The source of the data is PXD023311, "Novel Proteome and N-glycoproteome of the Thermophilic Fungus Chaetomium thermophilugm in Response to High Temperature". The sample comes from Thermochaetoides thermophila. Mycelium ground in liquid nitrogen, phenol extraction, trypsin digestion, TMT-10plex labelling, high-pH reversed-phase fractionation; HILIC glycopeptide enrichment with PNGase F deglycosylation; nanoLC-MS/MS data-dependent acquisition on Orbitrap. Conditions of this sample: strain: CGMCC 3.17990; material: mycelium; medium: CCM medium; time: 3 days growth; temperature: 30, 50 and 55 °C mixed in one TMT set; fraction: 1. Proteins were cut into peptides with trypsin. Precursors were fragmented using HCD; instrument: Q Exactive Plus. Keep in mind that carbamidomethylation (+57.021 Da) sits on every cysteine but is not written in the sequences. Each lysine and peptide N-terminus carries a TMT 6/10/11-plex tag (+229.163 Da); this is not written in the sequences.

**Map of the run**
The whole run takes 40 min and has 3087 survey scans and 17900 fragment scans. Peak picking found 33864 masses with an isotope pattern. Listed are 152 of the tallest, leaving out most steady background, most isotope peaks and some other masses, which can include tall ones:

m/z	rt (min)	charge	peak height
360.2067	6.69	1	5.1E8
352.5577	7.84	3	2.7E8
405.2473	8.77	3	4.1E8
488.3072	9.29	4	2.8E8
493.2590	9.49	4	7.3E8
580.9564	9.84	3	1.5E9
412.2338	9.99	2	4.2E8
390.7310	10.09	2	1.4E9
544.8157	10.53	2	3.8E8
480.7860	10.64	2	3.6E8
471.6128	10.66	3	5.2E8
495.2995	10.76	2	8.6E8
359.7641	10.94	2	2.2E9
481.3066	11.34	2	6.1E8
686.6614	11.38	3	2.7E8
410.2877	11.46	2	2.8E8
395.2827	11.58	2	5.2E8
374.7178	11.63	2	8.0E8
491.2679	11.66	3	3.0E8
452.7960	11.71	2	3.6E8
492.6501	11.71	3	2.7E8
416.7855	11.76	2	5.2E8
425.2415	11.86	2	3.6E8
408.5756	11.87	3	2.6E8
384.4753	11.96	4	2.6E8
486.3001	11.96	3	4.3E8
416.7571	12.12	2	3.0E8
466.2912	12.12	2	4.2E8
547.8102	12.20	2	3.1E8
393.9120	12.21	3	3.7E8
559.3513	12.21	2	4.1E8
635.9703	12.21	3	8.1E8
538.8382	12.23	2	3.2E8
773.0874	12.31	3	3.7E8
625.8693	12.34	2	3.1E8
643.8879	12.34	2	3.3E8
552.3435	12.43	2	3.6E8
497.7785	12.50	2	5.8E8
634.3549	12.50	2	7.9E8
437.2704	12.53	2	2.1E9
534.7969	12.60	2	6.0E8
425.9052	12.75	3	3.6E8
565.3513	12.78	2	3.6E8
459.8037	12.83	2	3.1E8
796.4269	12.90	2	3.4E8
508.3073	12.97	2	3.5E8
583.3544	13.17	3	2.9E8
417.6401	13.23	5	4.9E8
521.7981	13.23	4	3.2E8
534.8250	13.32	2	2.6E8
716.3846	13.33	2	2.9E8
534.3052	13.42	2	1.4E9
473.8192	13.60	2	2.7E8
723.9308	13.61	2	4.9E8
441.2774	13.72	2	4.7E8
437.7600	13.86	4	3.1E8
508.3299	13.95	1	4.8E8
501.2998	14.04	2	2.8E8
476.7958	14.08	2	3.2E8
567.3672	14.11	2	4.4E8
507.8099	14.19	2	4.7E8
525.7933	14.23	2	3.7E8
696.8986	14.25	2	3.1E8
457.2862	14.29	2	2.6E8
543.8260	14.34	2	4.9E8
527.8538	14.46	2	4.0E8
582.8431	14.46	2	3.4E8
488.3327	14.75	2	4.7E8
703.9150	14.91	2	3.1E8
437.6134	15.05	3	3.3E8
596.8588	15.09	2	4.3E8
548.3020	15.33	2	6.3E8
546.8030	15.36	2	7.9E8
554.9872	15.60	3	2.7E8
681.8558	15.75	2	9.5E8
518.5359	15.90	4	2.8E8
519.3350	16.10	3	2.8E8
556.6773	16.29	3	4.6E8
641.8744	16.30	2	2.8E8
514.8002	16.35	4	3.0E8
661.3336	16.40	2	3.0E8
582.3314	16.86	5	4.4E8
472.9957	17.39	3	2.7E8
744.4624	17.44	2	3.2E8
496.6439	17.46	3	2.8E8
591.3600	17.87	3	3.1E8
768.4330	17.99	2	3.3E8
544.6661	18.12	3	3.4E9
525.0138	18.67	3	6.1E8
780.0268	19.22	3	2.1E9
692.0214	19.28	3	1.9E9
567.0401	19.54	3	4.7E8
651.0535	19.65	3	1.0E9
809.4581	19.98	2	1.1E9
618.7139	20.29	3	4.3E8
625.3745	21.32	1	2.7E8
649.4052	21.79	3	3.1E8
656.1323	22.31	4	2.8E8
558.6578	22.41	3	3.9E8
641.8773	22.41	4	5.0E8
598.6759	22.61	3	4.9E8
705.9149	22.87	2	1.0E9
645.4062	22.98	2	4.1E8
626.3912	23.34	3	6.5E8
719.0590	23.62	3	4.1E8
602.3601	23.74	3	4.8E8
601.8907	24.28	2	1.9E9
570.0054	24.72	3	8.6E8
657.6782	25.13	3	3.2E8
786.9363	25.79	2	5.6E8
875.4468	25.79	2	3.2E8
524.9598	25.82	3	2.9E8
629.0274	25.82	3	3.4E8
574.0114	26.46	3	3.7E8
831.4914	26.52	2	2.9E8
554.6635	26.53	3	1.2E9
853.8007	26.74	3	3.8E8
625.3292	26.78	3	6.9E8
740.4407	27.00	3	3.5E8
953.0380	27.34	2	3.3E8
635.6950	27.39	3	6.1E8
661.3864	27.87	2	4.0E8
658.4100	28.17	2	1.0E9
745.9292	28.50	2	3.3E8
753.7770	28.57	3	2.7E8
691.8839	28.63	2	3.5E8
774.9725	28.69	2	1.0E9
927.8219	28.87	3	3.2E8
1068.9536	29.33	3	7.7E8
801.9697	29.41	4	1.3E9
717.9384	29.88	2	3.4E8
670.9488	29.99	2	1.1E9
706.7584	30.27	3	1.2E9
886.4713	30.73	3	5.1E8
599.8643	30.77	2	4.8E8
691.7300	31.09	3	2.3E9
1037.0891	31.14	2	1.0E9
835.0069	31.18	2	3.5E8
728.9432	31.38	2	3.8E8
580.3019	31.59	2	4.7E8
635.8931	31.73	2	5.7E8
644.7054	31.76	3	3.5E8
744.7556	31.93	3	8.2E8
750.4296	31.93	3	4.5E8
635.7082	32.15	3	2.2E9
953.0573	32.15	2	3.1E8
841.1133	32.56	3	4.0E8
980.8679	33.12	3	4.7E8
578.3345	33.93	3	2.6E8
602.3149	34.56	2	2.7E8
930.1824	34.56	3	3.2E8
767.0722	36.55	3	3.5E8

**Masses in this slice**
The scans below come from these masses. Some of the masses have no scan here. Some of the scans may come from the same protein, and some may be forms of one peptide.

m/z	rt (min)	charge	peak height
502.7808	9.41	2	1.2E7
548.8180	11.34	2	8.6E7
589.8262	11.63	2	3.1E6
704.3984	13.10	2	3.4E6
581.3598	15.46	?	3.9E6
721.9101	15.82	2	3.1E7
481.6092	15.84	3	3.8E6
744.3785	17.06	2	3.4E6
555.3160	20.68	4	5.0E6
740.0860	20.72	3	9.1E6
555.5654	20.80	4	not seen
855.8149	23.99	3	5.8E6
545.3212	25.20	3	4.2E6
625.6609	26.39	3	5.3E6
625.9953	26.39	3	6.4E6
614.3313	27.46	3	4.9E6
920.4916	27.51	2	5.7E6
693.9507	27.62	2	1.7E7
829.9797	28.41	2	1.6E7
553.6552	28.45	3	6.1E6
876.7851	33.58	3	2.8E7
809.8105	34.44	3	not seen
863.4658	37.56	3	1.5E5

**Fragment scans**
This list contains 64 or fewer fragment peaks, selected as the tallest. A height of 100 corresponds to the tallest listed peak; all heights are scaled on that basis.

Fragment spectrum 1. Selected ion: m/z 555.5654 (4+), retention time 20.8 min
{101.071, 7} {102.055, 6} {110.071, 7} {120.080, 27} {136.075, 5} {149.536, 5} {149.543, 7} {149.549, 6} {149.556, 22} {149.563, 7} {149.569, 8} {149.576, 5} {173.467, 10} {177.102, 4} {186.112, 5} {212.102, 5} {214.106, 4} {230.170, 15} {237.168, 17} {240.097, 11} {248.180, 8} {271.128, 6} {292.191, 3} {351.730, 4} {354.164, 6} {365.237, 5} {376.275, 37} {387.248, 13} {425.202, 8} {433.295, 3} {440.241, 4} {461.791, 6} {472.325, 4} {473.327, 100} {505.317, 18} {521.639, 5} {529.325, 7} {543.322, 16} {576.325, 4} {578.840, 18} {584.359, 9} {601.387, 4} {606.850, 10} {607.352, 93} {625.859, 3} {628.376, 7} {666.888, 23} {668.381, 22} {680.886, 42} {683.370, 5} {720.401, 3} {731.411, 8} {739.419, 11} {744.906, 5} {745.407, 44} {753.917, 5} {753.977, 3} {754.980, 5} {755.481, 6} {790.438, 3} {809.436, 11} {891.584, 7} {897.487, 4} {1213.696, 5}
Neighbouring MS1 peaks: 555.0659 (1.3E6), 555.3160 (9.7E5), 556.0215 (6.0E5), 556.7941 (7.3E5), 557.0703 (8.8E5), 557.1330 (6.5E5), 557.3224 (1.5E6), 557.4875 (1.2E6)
Sequence: KTFSYAGFEQQPK selected as M+1
Estimated confidence: 0.99
Also possible: none found
Peak identities:
* 376.275 = y1
* 473.327 = y2
* 237.168 = y2^2
* 601.387 = y3
* 461.791 = b4^2
* 543.322 = b5^2
* 578.840 = b6^2
* 1213.696 = b7
* 607.352 = b7^2
* 680.886 = b8^2
* 745.407 = b9^2
* 809.436 = b10^2
* 584.359 = y3-NH3
* 101.071 = imm. Q
* 102.055 = imm. E
* 120.080 = imm. F
* 136.075 = imm. Y
* 230.170 = intact tag

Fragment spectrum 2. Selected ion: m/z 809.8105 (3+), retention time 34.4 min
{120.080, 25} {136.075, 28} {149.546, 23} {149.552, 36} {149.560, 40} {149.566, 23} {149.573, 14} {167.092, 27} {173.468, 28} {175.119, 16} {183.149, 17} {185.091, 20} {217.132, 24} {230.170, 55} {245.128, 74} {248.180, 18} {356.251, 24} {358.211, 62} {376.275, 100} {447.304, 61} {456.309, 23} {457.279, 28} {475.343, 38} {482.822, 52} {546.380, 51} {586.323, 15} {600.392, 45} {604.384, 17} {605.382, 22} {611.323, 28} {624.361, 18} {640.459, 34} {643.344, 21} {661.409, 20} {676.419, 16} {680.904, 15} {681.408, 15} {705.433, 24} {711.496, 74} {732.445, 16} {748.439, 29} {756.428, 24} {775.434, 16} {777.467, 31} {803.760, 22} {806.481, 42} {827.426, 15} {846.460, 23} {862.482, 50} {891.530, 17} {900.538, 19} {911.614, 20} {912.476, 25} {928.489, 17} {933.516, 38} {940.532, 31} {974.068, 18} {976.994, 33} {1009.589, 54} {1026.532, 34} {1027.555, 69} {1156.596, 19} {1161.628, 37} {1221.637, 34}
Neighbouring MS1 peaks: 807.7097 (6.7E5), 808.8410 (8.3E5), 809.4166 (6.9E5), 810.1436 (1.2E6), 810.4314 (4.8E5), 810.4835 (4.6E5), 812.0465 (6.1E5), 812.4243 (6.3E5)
Sequence: AIILAVTAANVDLANSDGLK
Estimated confidence: 0.99
Also possible: none found
Peak identities:
* 376.275 = y1
* 546.380 = y3
* 661.409 = y4
* 748.439 = y5
* 862.482 = y6
* 933.516 = y7
* 1161.628 = y9
* 640.459 = b4
* 711.496 = b5
* 911.614 = b7
* 230.170 = intact tag

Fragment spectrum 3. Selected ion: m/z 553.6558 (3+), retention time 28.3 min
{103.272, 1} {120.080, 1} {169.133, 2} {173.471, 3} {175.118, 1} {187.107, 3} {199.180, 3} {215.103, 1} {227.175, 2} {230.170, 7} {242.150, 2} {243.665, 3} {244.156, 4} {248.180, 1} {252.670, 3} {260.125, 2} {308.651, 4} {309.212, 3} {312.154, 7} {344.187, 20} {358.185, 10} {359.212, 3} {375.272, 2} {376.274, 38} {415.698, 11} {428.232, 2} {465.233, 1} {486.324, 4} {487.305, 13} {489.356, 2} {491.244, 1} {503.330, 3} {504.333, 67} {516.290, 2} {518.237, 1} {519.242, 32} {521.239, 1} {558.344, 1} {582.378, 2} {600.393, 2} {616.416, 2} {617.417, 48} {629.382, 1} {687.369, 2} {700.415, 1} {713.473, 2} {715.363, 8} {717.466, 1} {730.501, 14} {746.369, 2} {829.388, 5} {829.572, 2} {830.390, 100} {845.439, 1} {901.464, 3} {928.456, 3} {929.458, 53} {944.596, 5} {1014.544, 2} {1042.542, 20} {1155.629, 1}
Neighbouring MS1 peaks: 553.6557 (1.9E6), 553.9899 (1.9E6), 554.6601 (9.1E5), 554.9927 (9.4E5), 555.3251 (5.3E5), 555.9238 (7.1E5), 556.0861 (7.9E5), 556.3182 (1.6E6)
Sequence: ECPVDVLLQK
Estimated confidence: 0.99
Also possible: none found
Peak identities:
* 376.274 = y1
* 504.333 = y2
* 252.670 = y2^2
* 617.417 = y3
* 309.212 = y3^2
* 730.501 = y4
* 829.572 = y5
* 944.596 = y6
* 359.212 = b1
* 519.242 = b2
* 715.363 = b4
* 830.390 = b5
* 929.458 = b6
* 1042.542 = b7
* 1155.629 = b8
* 486.324 = y2-H2O
* 487.305 = y2-NH3
* 244.156 = y2-NH3^2
* 600.393 = y3-NH3
* 713.473 = y4-NH3
* 491.244 = a2
* 687.369 = a4
* 901.464 = a6
* 1014.544 = a7
* 187.107 = int VD-CO
* 199.180 = int LL-CO
* 215.103 = int VD
* 227.175 = int LL
* 242.150 = int LQ
* 312.154 = int PVD
* 230.170 = intact tag

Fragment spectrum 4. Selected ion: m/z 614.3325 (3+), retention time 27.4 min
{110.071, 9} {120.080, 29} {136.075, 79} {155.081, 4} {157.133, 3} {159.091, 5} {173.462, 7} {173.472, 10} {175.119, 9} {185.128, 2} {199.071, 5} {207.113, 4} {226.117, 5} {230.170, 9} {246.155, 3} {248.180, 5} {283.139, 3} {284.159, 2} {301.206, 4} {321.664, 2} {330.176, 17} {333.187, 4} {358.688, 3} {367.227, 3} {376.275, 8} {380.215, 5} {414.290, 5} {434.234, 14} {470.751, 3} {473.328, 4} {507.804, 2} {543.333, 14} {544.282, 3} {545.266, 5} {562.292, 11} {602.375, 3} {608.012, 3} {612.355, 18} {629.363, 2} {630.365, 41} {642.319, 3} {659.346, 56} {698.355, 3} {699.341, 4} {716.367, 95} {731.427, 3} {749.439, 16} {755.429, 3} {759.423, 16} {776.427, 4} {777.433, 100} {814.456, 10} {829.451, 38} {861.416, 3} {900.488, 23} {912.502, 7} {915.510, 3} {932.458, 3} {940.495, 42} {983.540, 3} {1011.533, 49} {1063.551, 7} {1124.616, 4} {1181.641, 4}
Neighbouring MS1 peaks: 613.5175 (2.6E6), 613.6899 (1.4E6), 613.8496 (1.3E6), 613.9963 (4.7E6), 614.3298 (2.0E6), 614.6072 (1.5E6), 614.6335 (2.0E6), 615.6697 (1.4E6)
Sequence: ALESFYALGPQTSAR selected as M+1
Estimated confidence: 0.99
Also possible: none found
Peak identities:
* 175.119 = y1
* 246.155 = y2
* 333.187 = y3
* 434.234 = y4
* 562.292 = y5
* 659.346 = y6
* 330.176 = y6^2
* 716.367 = y7
* 358.688 = y7^2
* 829.451 = y8
* 900.488 = y9
* 1063.551 = y10
* 301.206 = b1
* 414.290 = b2
* 543.333 = b3
* 630.365 = b4
* 777.433 = b5
* 940.495 = b6
* 1011.533 = b7
* 1124.616 = b8
* 1181.641 = b9
* 544.282 = y5-H2O
* 545.266 = y5-NH3
* 642.319 = y6-NH3
* 321.664 = y6-NH3^2
* 698.355 = y7-H2O
* 699.341 = y7-NH3
* 612.355 = b4-H2O
* 759.423 = b5-H2O
* 749.439 = a5
* 912.502 = a6
* 983.540 = a7
* 155.081 = int GP
* 157.133 = int AL-CO
* 185.128 = int AL
* 226.117 = int PQ
* 283.139 = int GPQ
* 120.080 = imm. F
* 136.075 = imm. Y
* 230.170 = intact tag

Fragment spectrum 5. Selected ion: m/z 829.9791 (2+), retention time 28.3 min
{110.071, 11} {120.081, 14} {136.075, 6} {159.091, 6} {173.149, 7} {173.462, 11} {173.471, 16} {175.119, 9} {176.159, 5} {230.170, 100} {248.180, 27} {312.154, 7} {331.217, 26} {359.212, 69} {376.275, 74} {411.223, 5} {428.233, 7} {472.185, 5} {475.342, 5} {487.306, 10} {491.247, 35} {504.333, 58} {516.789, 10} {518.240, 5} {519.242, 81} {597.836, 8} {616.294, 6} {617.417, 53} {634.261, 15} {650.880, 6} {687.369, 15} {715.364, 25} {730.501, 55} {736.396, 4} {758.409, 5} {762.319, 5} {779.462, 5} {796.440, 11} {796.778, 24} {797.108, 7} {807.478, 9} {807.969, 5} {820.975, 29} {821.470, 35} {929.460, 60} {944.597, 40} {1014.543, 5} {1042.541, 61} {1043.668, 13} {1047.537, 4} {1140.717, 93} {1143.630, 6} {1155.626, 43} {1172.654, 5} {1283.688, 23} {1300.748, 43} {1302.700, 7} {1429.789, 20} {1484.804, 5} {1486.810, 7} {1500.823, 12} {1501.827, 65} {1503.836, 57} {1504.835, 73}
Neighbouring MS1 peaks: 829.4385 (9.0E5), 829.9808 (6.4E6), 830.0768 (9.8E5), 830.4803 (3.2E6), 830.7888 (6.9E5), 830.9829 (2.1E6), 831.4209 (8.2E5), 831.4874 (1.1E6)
Same neutral mass as scan 3, at another charge and at about the same time. Recurring here: scan 3's b6, b7, b8, y1, y2, y3, y4 and y6.
Sequence: ECPVDVLLQK
Estimated confidence: 0.99
Also possible: none found
Peak identities:
* 376.275 = y1
* 504.333 = y2
* 617.417 = y3
* 730.501 = y4
* 944.597 = y6
* 1043.668 = y7
* 1140.717 = y8
* 1300.748 = y9
* 650.880 = y9^2
* 359.212 = b1
* 519.242 = b2
* 616.294 = b3
* 715.364 = b4
* 929.460 = b6
* 1042.541 = b7
* 1155.626 = b8
* 1283.688 = b9
* 487.306 = y2-NH3
* 331.217 = a1
* 491.247 = a2
* 687.369 = a4
* 1014.543 = a7
* 820.975 = precursor-H2O^2
* 821.470 = precursor-NH3^2
* 312.154 = int PVD
* 411.223 = int PVDV
* 472.185 = int CPVD
* 230.170 = intact tag

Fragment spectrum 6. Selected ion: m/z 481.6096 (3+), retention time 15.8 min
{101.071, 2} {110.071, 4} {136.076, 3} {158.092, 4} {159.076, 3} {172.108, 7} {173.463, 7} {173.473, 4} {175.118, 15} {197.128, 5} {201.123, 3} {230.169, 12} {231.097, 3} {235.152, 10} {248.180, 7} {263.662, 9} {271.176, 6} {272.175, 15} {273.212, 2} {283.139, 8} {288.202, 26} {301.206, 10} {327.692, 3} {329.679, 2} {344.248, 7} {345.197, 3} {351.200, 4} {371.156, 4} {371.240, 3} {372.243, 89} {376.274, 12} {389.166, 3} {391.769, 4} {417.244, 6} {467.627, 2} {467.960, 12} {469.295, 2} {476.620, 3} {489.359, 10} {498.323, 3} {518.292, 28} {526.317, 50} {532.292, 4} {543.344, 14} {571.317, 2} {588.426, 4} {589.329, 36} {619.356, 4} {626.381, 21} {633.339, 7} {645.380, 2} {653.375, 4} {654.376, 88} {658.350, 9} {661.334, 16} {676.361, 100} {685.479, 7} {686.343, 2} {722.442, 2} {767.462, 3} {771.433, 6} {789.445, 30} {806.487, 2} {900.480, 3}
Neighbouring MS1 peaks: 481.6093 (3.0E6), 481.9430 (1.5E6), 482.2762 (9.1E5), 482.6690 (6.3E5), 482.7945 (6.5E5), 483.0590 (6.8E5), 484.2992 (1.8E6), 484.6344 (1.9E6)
Sequence: AAPGQLSATEIR
Estimated confidence: 0.99
Also possible: none found
Peak identities:
* 175.118 = y1
* 288.202 = y2
* 417.244 = y3
* 518.292 = y4
* 589.329 = y5
* 676.361 = y6
* 789.445 = y7
* 301.206 = b1
* 372.243 = b2
* 469.295 = b3
* 526.317 = b4
* 654.376 = b5
* 767.462 = b6
* 158.092 = y1-NH3
* 271.176 = y2-NH3
* 571.317 = y5-H2O
* 658.350 = y6-H2O
* 329.679 = y6-H2O^2
* 771.433 = y7-H2O
* 900.480 = y8-NH3
* 273.212 = a1
* 344.248 = a2
* 498.323 = a4
* 626.381 = a5
* 159.076 = int SA
* 201.123 = int LS
* 231.097 = int TE
* 283.139 = int PGQ
* 389.166 = int SATE
* 101.071 = imm. Q
* 230.169 = intact tag
Looks chimeric with: ASSGEPPVIK (3+), giving y1 376.274, y2 489.359, b4 532.292, y3 588.426, b5 661.334, y4 685.479

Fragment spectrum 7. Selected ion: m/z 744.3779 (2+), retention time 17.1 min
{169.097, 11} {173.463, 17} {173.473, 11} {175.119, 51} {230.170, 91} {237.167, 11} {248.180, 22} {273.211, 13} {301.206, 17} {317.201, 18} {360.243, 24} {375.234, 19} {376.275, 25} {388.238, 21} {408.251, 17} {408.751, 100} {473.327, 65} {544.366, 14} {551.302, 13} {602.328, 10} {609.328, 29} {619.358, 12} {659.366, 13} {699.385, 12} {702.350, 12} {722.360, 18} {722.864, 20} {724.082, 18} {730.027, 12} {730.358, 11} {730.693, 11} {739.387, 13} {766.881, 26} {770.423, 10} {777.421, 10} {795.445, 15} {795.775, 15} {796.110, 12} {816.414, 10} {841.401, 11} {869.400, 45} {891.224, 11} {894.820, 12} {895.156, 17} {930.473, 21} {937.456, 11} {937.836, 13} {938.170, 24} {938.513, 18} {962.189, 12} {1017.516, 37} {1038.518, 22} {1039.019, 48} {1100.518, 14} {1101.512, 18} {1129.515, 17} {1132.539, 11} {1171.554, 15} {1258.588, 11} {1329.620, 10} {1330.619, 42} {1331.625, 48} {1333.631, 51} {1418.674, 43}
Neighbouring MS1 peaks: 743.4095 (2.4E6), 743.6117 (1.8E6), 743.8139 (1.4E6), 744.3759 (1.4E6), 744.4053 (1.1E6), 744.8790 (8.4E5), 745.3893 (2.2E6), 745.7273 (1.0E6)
Sequence: SAYCGTPYLAR
Estimated confidence: 0.99
Also possible: none found
Peak identities:
* 175.119 = y1
* 619.358 = y5
* 777.421 = y7
* 937.456 = y8
* 1100.518 = y9
* 1171.554 = y10
* 317.201 = b1
* 388.238 = b2
* 551.302 = b3
* 869.400 = b6
* 1129.515 = b8
* 602.328 = y5-NH3
* 360.243 = a2
* 841.401 = a6
* 230.170 = intact tag
* 1101.512 = y9+i

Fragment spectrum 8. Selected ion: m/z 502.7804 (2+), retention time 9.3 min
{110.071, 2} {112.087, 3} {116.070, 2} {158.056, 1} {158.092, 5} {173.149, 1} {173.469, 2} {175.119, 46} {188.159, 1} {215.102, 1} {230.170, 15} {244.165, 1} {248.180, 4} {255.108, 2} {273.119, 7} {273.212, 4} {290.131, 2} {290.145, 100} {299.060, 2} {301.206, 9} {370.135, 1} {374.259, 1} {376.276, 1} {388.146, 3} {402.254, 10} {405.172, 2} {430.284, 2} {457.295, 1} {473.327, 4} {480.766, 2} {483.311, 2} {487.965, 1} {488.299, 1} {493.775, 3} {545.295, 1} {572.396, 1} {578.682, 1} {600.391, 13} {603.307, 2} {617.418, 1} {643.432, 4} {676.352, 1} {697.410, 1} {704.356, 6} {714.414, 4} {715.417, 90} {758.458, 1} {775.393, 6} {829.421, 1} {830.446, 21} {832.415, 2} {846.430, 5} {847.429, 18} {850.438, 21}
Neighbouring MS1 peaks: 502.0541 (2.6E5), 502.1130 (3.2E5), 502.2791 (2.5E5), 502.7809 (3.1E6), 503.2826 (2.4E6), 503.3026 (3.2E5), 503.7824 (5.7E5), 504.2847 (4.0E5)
Sequence: ATVVDDR
Estimated confidence: 0.95
Also possible: none found
Peak identities:
* 175.119 = y1
* 290.145 = y2
* 405.172 = y3
* 603.307 = y5
* 704.356 = y6
* 301.206 = b1
* 402.254 = b2
* 600.391 = b4
* 715.417 = b5
* 830.446 = b6
* 158.092 = y1-NH3
* 273.119 = y2-NH3
* 388.146 = y3-NH3
* 483.311 = b3-H2O
* 697.410 = b5-H2O
* 273.212 = a1
* 374.259 = a2
* 473.327 = a3
* 572.396 = a4
* 493.775 = precursor-H2O^2
* 215.102 = int VD
* 112.087 = imm. R-NH3
* 230.170 = intact tag

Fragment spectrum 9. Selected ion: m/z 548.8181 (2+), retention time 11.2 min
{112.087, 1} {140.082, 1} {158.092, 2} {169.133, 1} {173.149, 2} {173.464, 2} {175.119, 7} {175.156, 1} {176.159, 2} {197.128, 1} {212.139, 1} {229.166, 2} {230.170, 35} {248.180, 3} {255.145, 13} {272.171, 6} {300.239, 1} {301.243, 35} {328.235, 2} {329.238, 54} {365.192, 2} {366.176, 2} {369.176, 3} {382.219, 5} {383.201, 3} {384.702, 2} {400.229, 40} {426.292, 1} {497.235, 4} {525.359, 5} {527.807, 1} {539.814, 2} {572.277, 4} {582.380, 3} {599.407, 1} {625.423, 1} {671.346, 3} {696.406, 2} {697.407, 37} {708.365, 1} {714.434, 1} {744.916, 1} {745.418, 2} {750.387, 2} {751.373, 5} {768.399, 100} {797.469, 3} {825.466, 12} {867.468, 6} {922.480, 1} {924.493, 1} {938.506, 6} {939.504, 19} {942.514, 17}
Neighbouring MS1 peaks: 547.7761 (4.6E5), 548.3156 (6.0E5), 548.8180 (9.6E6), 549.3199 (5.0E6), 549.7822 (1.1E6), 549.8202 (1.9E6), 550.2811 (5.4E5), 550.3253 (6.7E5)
Sequence: VPVGDQPR
Estimated confidence: 0.99
Also possible: none found
Peak identities:
* 175.119 = y1
* 272.171 = y2
* 400.229 = y3
* 572.277 = y5
* 671.346 = y6
* 768.399 = y7
* 384.702 = y7^2
* 329.238 = b1
* 426.292 = b2
* 525.359 = b3
* 582.380 = b4
* 697.407 = b5
* 825.466 = b6
* 158.092 = y1-NH3
* 255.145 = y2-NH3
* 382.219 = y3-H2O
* 383.201 = y3-NH3
* 750.387 = y7-H2O
* 751.373 = y7-NH3
* 301.243 = a1
* 797.469 = a6
* 539.814 = precursor-H2O^2
* 169.133 = int PV-CO
* 197.128 = int PV
* 369.176 = int PVGD
* 497.235 = int PVGDQ
* 112.087 = imm. R-NH3
* 230.170 = intact tag

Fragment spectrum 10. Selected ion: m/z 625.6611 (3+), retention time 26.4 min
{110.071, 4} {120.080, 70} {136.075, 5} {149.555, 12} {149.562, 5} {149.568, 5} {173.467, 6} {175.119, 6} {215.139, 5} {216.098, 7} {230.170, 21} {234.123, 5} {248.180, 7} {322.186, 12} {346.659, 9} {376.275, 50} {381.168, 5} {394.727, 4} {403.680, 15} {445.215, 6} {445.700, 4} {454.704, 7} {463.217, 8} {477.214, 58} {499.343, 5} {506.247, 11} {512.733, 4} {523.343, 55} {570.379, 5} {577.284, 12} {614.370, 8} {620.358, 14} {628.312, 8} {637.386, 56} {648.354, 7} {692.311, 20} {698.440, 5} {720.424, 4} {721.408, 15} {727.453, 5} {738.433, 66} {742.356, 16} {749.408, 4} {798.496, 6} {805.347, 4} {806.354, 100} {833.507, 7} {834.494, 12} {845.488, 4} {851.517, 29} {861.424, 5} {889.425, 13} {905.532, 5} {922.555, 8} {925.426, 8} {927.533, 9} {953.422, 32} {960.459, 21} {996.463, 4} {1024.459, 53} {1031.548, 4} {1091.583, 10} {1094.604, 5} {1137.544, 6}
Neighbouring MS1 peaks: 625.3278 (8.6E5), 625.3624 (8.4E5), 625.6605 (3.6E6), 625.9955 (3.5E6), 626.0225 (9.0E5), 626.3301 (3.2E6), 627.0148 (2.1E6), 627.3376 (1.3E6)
Sequence: EM(ox)ADNFALTNFK
Estimated confidence: 0.99
Also possible: none found
Peak identities:
* 376.275 = y1
* 523.343 = y2
* 637.386 = y3
* 738.433 = y4
* 851.517 = y5
* 922.555 = y6
* 506.247 = b2
* 577.284 = b3
* 692.311 = b4
* 806.354 = b5
* 953.422 = b6
* 1024.459 = b7
* 1137.544 = b8
* 620.358 = y3-NH3
* 720.424 = y4-H2O
* 721.408 = y4-NH3
* 833.507 = y5-H2O
* 834.494 = y5-NH3
* 905.532 = y6-NH3
* 628.312 = b4-CH4SO
* 742.356 = b5-CH4SO
* 889.425 = b6-CH4SO
* 960.459 = b7-CH4SO
* 925.426 = a6
* 996.463 = a7
* 215.139 = int LT
* 216.098 = int TN
* 120.080 = imm. F
* 230.170 = intact tag
Looks chimeric with: AALELAEFR (2+), giving y1 175.119, y2 322.186, b4 614.370, b5 727.453, b6 798.496, b7 927.533

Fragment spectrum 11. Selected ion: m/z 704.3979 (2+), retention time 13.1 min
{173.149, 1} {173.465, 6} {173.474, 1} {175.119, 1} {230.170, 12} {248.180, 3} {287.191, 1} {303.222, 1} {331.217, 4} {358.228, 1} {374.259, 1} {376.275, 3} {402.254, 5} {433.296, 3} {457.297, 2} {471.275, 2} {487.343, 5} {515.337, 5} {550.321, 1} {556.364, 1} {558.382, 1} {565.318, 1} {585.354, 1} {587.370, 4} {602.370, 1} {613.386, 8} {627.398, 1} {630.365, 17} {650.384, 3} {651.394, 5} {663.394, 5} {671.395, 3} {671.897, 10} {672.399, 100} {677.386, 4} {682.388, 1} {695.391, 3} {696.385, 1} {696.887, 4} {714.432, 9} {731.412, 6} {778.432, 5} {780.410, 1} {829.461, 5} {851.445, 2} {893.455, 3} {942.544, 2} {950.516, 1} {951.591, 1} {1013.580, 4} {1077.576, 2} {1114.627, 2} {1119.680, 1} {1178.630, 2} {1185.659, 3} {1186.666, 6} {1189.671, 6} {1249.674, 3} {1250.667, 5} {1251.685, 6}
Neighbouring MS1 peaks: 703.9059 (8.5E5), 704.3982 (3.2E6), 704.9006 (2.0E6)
Sequence: TAIDTPM(ox)GK
Estimated confidence: 0.99
Also possible: none found
Peak identities:
* 376.275 = y1
* 433.296 = y2
* 677.386 = y4
* 778.432 = y5
* 893.455 = y6
* 1077.576 = y8
* 331.217 = b1
* 402.254 = b2
* 515.337 = b3
* 630.365 = b4
* 731.412 = b5
* 613.386 = y4-CH4SO
* 714.432 = y5-CH4SO
* 829.461 = y6-CH4SO
* 942.544 = y7-CH4SO
* 1013.580 = y8-CH4SO
* 303.222 = a1
* 374.259 = a2
* 487.343 = a3
* 602.370 = a4
* 672.399 = precursor-CH4SO^2
* 695.391 = precursor-H2O^2
* 230.170 = intact tag

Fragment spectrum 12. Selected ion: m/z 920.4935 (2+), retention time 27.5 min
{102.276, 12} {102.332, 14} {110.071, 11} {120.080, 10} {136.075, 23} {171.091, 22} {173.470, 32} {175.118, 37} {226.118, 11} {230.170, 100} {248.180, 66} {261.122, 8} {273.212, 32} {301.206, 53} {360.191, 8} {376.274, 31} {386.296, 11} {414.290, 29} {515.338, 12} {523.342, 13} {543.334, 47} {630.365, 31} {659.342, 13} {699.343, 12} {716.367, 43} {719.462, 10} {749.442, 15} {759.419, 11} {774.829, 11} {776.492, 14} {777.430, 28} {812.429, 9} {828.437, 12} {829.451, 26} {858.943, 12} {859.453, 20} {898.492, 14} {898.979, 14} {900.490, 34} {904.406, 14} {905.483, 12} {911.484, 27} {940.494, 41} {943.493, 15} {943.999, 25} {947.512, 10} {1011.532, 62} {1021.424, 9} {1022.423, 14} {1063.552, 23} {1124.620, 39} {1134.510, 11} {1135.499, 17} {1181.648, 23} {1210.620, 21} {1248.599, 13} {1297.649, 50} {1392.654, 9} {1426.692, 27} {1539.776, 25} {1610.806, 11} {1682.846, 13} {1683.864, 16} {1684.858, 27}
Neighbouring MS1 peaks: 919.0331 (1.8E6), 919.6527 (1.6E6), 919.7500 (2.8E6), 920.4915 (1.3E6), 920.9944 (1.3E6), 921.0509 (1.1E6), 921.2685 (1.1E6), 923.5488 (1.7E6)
Sequence: ALESFYALGPQTSAR
Estimated confidence: 0.99
Also possible: none found
Peak identities:
* 175.118 = y1
* 659.342 = y6
* 716.367 = y7
* 829.451 = y8
* 900.490 = y9
* 1063.552 = y10
* 1210.620 = y11
* 1297.649 = y12
* 1426.692 = y13
* 1539.776 = y14
* 301.206 = b1
* 414.290 = b2
* 543.334 = b3
* 630.365 = b4
* 777.430 = b5
* 940.494 = b6
* 1011.532 = b7
* 1124.620 = b8
* 1181.648 = b9
* 699.343 = y7-NH3
* 812.429 = y8-NH3
* 759.419 = b5-H2O
* 273.212 = a1
* 386.296 = a2
* 515.338 = a3
* 749.442 = a5
* 911.484 = precursor-H2O^2
* 226.118 = int PQ
* 120.080 = imm. F
* 136.075 = imm. Y
* 230.170 = intact tag

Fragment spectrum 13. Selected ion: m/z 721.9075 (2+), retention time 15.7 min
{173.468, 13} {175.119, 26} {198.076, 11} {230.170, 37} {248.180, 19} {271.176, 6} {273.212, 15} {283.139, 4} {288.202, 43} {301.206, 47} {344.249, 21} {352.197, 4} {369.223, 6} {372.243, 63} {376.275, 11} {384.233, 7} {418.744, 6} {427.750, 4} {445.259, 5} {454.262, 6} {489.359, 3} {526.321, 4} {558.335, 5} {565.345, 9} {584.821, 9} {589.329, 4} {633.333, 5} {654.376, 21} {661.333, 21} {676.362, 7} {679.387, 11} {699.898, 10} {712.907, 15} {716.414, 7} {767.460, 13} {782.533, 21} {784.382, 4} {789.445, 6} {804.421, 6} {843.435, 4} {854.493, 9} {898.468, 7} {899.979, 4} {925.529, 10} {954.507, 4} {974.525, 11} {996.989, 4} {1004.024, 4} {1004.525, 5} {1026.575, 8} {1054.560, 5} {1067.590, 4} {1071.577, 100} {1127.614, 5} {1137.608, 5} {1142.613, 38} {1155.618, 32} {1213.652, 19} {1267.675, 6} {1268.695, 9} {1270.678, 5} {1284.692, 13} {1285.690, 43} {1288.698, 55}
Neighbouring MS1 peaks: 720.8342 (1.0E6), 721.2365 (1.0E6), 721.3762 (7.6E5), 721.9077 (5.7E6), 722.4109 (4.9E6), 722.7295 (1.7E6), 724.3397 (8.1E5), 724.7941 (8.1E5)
The same neutral mass as scan 6, in a different charge state and at about the same time. Shared peaks include scan 6's b4, b5, b6, y1, y2, y5, y6 and y7.
Sequence: AAPGQLSATEIR
Estimated confidence: 0.99
Also possible: none found
Peak identities:
* 175.119 = y1
* 288.202 = y2
* 589.329 = y5
* 676.362 = y6
* 789.445 = y7
* 974.525 = y9
* 1071.577 = y10
* 1142.613 = y11
* 301.206 = b1
* 372.243 = b2
* 526.321 = b4
* 654.376 = b5
* 767.460 = b6
* 854.493 = b7
* 925.529 = b8
* 1026.575 = b9
* 1155.618 = b10
* 1268.695 = b11
* 271.176 = y2-NH3
* 1054.560 = y10-NH3
* 1137.608 = b10-H2O
* 273.212 = a1
* 344.249 = a2
* 712.907 = precursor-H2O^2
* 283.139 = int PGQ
* 230.170 = intact tag
Looks chimeric with: ASSGEPPVIK (2+), giving y1 376.275, y2 489.359, b5 661.333, y5 782.533, b8 954.507, b9 1067.590

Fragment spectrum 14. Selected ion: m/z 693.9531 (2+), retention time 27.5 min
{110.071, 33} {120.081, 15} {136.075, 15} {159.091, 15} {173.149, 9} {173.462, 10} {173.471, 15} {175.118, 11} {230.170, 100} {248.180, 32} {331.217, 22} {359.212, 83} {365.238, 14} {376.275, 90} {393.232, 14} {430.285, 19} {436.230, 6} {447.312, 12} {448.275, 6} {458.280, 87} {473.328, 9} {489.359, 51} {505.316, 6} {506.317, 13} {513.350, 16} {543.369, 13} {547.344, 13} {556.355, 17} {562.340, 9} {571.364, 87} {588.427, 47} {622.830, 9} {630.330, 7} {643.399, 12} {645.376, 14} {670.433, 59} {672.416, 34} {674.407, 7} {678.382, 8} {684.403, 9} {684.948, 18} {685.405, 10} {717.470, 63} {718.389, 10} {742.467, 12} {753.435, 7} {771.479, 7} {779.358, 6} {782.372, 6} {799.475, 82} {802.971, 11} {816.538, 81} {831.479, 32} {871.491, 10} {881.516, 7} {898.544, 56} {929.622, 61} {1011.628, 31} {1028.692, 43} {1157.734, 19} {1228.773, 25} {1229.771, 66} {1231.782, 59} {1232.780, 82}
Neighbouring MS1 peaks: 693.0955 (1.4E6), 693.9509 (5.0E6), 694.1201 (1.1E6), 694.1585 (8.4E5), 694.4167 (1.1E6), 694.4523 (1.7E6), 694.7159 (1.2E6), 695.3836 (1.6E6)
Sequence: EVIVEVLK
Estimated confidence: 0.99
Also possible: none found
Peak identities:
* 376.275 = y1
* 489.359 = y2
* 588.427 = y3
* 717.470 = y4
* 816.538 = y5
* 929.622 = y6
* 1028.692 = y7
* 359.212 = b1
* 458.280 = b2
* 571.364 = b3
* 670.433 = b4
* 799.475 = b5
* 898.544 = b6
* 1011.628 = b7
* 331.217 = a1
* 430.285 = a2
* 543.369 = a3
* 771.479 = a5
* 684.948 = precursor-H2O^2
* 230.170 = intact tag

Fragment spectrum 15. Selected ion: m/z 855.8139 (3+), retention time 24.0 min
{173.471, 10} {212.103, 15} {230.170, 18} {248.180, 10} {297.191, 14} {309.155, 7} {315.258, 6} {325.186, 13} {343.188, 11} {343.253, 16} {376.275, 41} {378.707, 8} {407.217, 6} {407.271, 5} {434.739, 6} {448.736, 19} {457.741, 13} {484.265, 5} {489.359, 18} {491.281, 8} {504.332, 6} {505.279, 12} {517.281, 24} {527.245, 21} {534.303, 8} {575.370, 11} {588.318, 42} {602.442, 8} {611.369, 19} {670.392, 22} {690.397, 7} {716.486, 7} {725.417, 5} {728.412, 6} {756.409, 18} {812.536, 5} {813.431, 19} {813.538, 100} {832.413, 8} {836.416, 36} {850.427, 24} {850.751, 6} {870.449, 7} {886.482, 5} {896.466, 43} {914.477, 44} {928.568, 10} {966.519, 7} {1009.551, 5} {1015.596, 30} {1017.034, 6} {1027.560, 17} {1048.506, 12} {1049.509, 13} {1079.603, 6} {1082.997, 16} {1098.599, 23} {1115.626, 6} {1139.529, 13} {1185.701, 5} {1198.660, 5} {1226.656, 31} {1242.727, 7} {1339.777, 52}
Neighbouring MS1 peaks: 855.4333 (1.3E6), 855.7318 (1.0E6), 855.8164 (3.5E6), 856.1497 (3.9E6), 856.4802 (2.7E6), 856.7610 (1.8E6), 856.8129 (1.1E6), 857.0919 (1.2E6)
Sequence: TADAPAGTLAQPGGISDPNLIK
Estimated confidence: 0.99
Also possible: none found
Peak identities:
* 376.275 = y1
* 489.359 = y2
* 602.442 = y3
* 716.486 = y4
* 813.538 = y5
* 407.271 = y5^2
* 928.568 = y6
* 1015.596 = y7
* 1185.701 = y9
* 1242.727 = y10
* 1339.777 = y11
* 670.392 = y11^2
* 517.281 = b3
* 588.318 = b4
* 756.409 = b6
* 813.431 = b7
* 914.477 = b8
* 1027.560 = b9
* 1098.599 = b10
* 1226.656 = b11
* 725.417 = y12-H2O^2
* 896.466 = b8-H2O
* 1009.551 = b9-H2O
* 728.412 = a6
* 886.482 = a8
* 1198.660 = a11
* 212.103 = int PN
* 325.186 = int PNL
* 527.245 = int PGGISD
* 230.170 = intact tag

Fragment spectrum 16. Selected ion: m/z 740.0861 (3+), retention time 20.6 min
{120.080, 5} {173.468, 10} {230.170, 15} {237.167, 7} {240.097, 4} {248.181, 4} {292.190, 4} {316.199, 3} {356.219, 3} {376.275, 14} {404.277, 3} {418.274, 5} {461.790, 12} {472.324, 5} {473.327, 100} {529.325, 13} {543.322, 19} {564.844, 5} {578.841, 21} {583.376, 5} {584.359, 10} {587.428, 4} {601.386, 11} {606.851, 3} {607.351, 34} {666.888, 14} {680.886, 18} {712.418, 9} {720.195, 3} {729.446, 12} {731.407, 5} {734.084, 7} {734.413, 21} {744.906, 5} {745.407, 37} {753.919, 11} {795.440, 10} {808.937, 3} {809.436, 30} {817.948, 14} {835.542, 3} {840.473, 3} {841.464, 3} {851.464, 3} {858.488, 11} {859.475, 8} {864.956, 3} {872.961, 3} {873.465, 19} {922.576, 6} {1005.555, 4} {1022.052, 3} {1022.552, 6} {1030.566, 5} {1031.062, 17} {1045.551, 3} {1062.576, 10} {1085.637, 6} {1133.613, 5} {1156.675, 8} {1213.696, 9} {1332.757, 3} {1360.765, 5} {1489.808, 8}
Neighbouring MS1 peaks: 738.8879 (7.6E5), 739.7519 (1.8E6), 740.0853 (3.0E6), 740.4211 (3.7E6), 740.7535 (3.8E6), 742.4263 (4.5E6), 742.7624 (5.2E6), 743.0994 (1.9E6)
Sequence: KTFSYAGFEQQPK
Estimated confidence: 0.99
Also possible: none found
Peak identities:
* 376.275 = y1
* 473.327 = y2
* 237.167 = y2^2
* 601.386 = y3
* 729.446 = y4
* 858.488 = y5
* 1005.555 = y6
* 1062.576 = y7
* 1133.613 = y8
* 587.428 = b1
* 835.542 = b3
* 418.274 = b3^2
* 922.576 = b4
* 461.790 = b4^2
* 1085.637 = b5
* 543.322 = b5^2
* 1156.675 = b6
* 578.841 = b6^2
* 1213.696 = b7
* 607.351 = b7^2
* 1360.765 = b8
* 680.886 = b8^2
* 1489.808 = b9
* 745.407 = b9^2
* 809.436 = b10^2
* 873.465 = b11^2
* 583.376 = y3-H2O
* 584.359 = y3-NH3
* 712.418 = y4-NH3
* 840.473 = y5-H2O
* 841.464 = y5-NH3
* 1045.551 = y7-NH3
* 864.956 = b11-NH3^2
* 734.084 = precursor-H2O^3
* 734.413 = precursor-NH3^3
* 120.080 = imm. F
* 230.170 = intact tag

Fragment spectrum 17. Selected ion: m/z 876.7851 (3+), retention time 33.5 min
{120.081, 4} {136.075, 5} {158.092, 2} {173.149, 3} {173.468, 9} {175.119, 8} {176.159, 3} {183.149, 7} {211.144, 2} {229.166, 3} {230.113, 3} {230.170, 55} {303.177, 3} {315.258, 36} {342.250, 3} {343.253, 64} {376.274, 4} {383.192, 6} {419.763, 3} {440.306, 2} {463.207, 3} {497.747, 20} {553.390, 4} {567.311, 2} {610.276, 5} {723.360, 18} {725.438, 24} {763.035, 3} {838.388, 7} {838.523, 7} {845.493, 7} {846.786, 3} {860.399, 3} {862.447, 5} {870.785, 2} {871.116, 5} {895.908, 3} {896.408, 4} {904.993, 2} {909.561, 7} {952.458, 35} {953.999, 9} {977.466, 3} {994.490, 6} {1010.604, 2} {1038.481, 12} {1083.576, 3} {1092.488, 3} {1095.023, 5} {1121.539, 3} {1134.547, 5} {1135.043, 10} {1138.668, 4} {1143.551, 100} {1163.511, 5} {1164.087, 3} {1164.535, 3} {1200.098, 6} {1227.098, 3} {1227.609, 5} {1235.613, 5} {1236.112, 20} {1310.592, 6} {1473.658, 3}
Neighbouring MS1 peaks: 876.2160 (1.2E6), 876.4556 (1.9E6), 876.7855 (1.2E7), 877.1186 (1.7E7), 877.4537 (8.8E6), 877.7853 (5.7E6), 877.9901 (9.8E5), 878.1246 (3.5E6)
Sequence: LPIGDLATQYFADRDIFCAGR
Estimated confidence: 0.99
Also possible: none found
Peak identities:
* 175.119 = y1
* 303.177 = y3
* 463.207 = y4
* 610.276 = y5
* 723.360 = y6
* 838.388 = y7
* 994.490 = y8
* 497.747 = y8^2
* 860.399 = y14^2
* 895.908 = y15^2
* 952.458 = y16^2
* 1038.481 = y18^2
* 1095.023 = y19^2
* 1143.551 = y20^2
* 343.253 = b1
* 440.306 = b2
* 553.390 = b3
* 725.438 = b5
* 838.523 = b6
* 909.561 = b7
* 1010.604 = b8
* 1138.668 = b9
* 1083.576 = b17^2
* 1227.609 = b20^2
* 158.092 = y1-NH3
* 977.466 = y8-NH3
* 1092.488 = y9-NH3
* 1310.592 = y11-NH3
* 1473.658 = y12-NH3
* 1134.547 = y20-H2O^2
* 1135.043 = y20-NH3^2
* 315.258 = a1
* 870.785 = precursor-H2O^3
* 871.116 = precursor-NH3^3
* 183.149 = int PI-CO
* 211.144 = int PI
* 230.113 = int TQ
* 383.192 = int PIGD
* 567.311 = int PIGDLA
* 120.081 = imm. F
* 136.075 = imm. Y
* 230.170 = intact tag
* 896.408 = y15^2+i

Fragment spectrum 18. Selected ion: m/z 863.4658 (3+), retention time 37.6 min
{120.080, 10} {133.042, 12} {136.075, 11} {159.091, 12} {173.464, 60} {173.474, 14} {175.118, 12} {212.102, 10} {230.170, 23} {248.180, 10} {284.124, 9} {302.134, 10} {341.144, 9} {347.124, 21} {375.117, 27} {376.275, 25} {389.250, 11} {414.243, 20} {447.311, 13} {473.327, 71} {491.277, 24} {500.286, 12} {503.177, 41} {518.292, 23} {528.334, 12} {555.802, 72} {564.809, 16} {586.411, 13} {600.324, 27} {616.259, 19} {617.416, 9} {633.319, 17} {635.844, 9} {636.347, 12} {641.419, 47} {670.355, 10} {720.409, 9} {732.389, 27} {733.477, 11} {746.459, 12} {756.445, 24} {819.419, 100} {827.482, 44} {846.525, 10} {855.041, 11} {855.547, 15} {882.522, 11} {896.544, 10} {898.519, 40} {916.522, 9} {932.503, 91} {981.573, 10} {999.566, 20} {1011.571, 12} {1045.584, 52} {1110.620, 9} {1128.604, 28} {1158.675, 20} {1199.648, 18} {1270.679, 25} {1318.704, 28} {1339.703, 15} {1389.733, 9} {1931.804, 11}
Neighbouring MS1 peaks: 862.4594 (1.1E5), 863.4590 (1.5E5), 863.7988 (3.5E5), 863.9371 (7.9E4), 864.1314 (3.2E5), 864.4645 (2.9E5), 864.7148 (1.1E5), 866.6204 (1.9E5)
Sequence: INAIN(deam)AATEAACLILSVDETIR
Estimated confidence: 0.99
Also possible: none found
Peak identities:
* 175.118 = y1
* 389.250 = y3
* 518.292 = y4
* 633.319 = y5
* 732.389 = y6
* 819.419 = y7
* 932.503 = y8
* 1045.584 = y9
* 1158.675 = y10
* 1318.704 = y11
* 1389.733 = y12
* 528.334 = b3
* 641.419 = b4
* 756.445 = b5
* 827.482 = b6
* 898.519 = b7
* 999.566 = b8
* 1128.604 = b9
* 1199.648 = b10
* 1270.679 = b11
* 500.286 = y4-H2O
* 284.124 = int ATE-H2O
* 302.134 = int ATE
* 133.042 = imm. C(cam)
* 230.170 = intact tag

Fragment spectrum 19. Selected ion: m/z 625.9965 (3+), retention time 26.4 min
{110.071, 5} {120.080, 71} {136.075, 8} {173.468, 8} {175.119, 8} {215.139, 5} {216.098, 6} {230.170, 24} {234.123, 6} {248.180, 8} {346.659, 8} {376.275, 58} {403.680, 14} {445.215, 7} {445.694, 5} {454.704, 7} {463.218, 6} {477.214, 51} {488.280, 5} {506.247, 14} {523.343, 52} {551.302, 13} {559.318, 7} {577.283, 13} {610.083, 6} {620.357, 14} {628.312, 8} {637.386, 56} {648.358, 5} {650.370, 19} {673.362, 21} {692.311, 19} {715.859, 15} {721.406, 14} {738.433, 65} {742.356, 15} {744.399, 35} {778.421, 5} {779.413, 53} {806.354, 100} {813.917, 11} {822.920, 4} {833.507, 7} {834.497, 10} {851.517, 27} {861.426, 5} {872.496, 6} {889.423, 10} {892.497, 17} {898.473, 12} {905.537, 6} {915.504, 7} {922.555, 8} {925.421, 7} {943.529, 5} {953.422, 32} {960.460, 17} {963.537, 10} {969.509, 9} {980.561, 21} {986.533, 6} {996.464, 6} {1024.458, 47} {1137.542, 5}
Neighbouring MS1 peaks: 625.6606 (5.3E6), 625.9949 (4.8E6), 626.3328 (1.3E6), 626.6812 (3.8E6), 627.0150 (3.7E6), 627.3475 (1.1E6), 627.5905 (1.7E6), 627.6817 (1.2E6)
Sequence: EM(ox)ADNFALTNFK selected as M+1
Estimated confidence: 0.99
Also possible: none found
Peak identities:
* 376.275 = y1
* 523.343 = y2
* 637.386 = y3
* 738.433 = y4
* 851.517 = y5
* 922.555 = y6
* 506.247 = b2
* 577.283 = b3
* 692.311 = b4
* 806.354 = b5
* 953.422 = b6
* 1024.458 = b7
* 1137.542 = b8
* 620.357 = y3-NH3
* 721.406 = y4-NH3
* 833.507 = y5-H2O
* 834.497 = y5-NH3
* 628.312 = b4-CH4SO
* 742.356 = b5-CH4SO
* 889.423 = b6-CH4SO
* 960.460 = b7-CH4SO
* 925.421 = a6
* 996.464 = a7
* 215.139 = int LT
* 216.098 = int TN
* 120.080 = imm. F
* 230.170 = intact tag

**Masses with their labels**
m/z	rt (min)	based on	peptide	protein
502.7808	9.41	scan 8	ATVVDDR	Pentafunctional AROM polypeptide (G0S061)
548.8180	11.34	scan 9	VPVGDQPR	Vacuolar protein sorting-associated protein 1 (G0SFF0)
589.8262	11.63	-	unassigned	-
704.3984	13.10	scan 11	TAIDTPM(ox)GK	Pentafunctional AROM polypeptide (G0S061)
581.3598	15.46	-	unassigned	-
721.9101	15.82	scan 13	AAPGQLSATEIR	Pentafunctional AROM polypeptide (G0S061)
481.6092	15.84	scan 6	AAPGQLSATEIR	Pentafunctional AROM polypeptide (G0S061)
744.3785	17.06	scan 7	SAYCGTPYLAR	Vacuolar protein sorting-associated protein 1 (G0SFF0)
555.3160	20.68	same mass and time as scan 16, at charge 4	KTFSYAGFEQQPK	T-complex protein 1 subunit eta (G0S2X8)
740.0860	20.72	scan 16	KTFSYAGFEQQPK	T-complex protein 1 subunit eta (G0S2X8)
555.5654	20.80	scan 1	KTFSYAGFEQQPK selected as M+1	T-complex protein 1 subunit eta (G0S2X8)
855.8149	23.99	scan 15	TADAPAGTLAQPGGISDPNLIK	Vacuolar protein sorting-associated protein 1 (G0SFF0)
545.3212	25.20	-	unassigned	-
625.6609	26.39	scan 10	EM(ox)ADNFALTNFK	Pentafunctional AROM polypeptide (G0S061)
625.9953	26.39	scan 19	EM(ox)ADNFALTNFK selected as M+1	Pentafunctional AROM polypeptide (G0S061)
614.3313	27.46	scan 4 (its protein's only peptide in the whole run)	ALESFYALGPQTSAR selected as M+1	Ribosomal protein s13-like protein (G0S836) (rests on one peptide)
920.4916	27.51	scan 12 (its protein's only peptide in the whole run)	ALESFYALGPQTSAR	Ribosomal protein s13-like protein (G0S836) (rests on one peptide)
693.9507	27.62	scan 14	EVIVEVLK	Pentafunctional AROM polypeptide (G0S061)
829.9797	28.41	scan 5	ECPVDVLLQK	Pentafunctional AROM polypeptide (G0S061)
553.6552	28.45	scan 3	ECPVDVLLQK	Pentafunctional AROM polypeptide (G0S061)
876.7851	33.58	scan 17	LPIGDLATQYFADRDIFCAGR	T-complex protein 1 subunit eta (G0S2X8)
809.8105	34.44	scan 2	AIILAVTAANVDLANSDGLK	Vacuolar protein sorting-associated protein 1 (G0SFF0)
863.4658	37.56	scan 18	INAIN(deam)AATEAACLILSVDETIR	T-complex protein 1 subunit eta (G0S2X8)

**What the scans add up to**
- Scans 1, 16, 17 and 18: 3 peptides of T-complex protein 1 subunit eta (CTHT_0018870, G0S2X8, Chaetomium thermophilum). These scans cover residues 241-253, 316-336 and 524-545 of its 575 residues.
- Scans 2, 7, 9 and 15: 4 peptides of Vacuolar protein sorting-associated protein 1 (CTHT_0061810, G0SFF0, Chaetomium thermophilum). These scans cover residues 2-23, 177-184, 203-222 and 303-313 of its 698 residues.
- Scans 3, 5, 6, 8, 10, 11, 13, 14 and 19: 6 peptides of Pentafunctional AROM polypeptide (CTHT_0008860, G0S061, Chaetomium thermophilum). These scans cover residues 160-168, 349-358, 386-392, 1214-1225, 1268-1279 and 1501-1508 of its 1581 residues.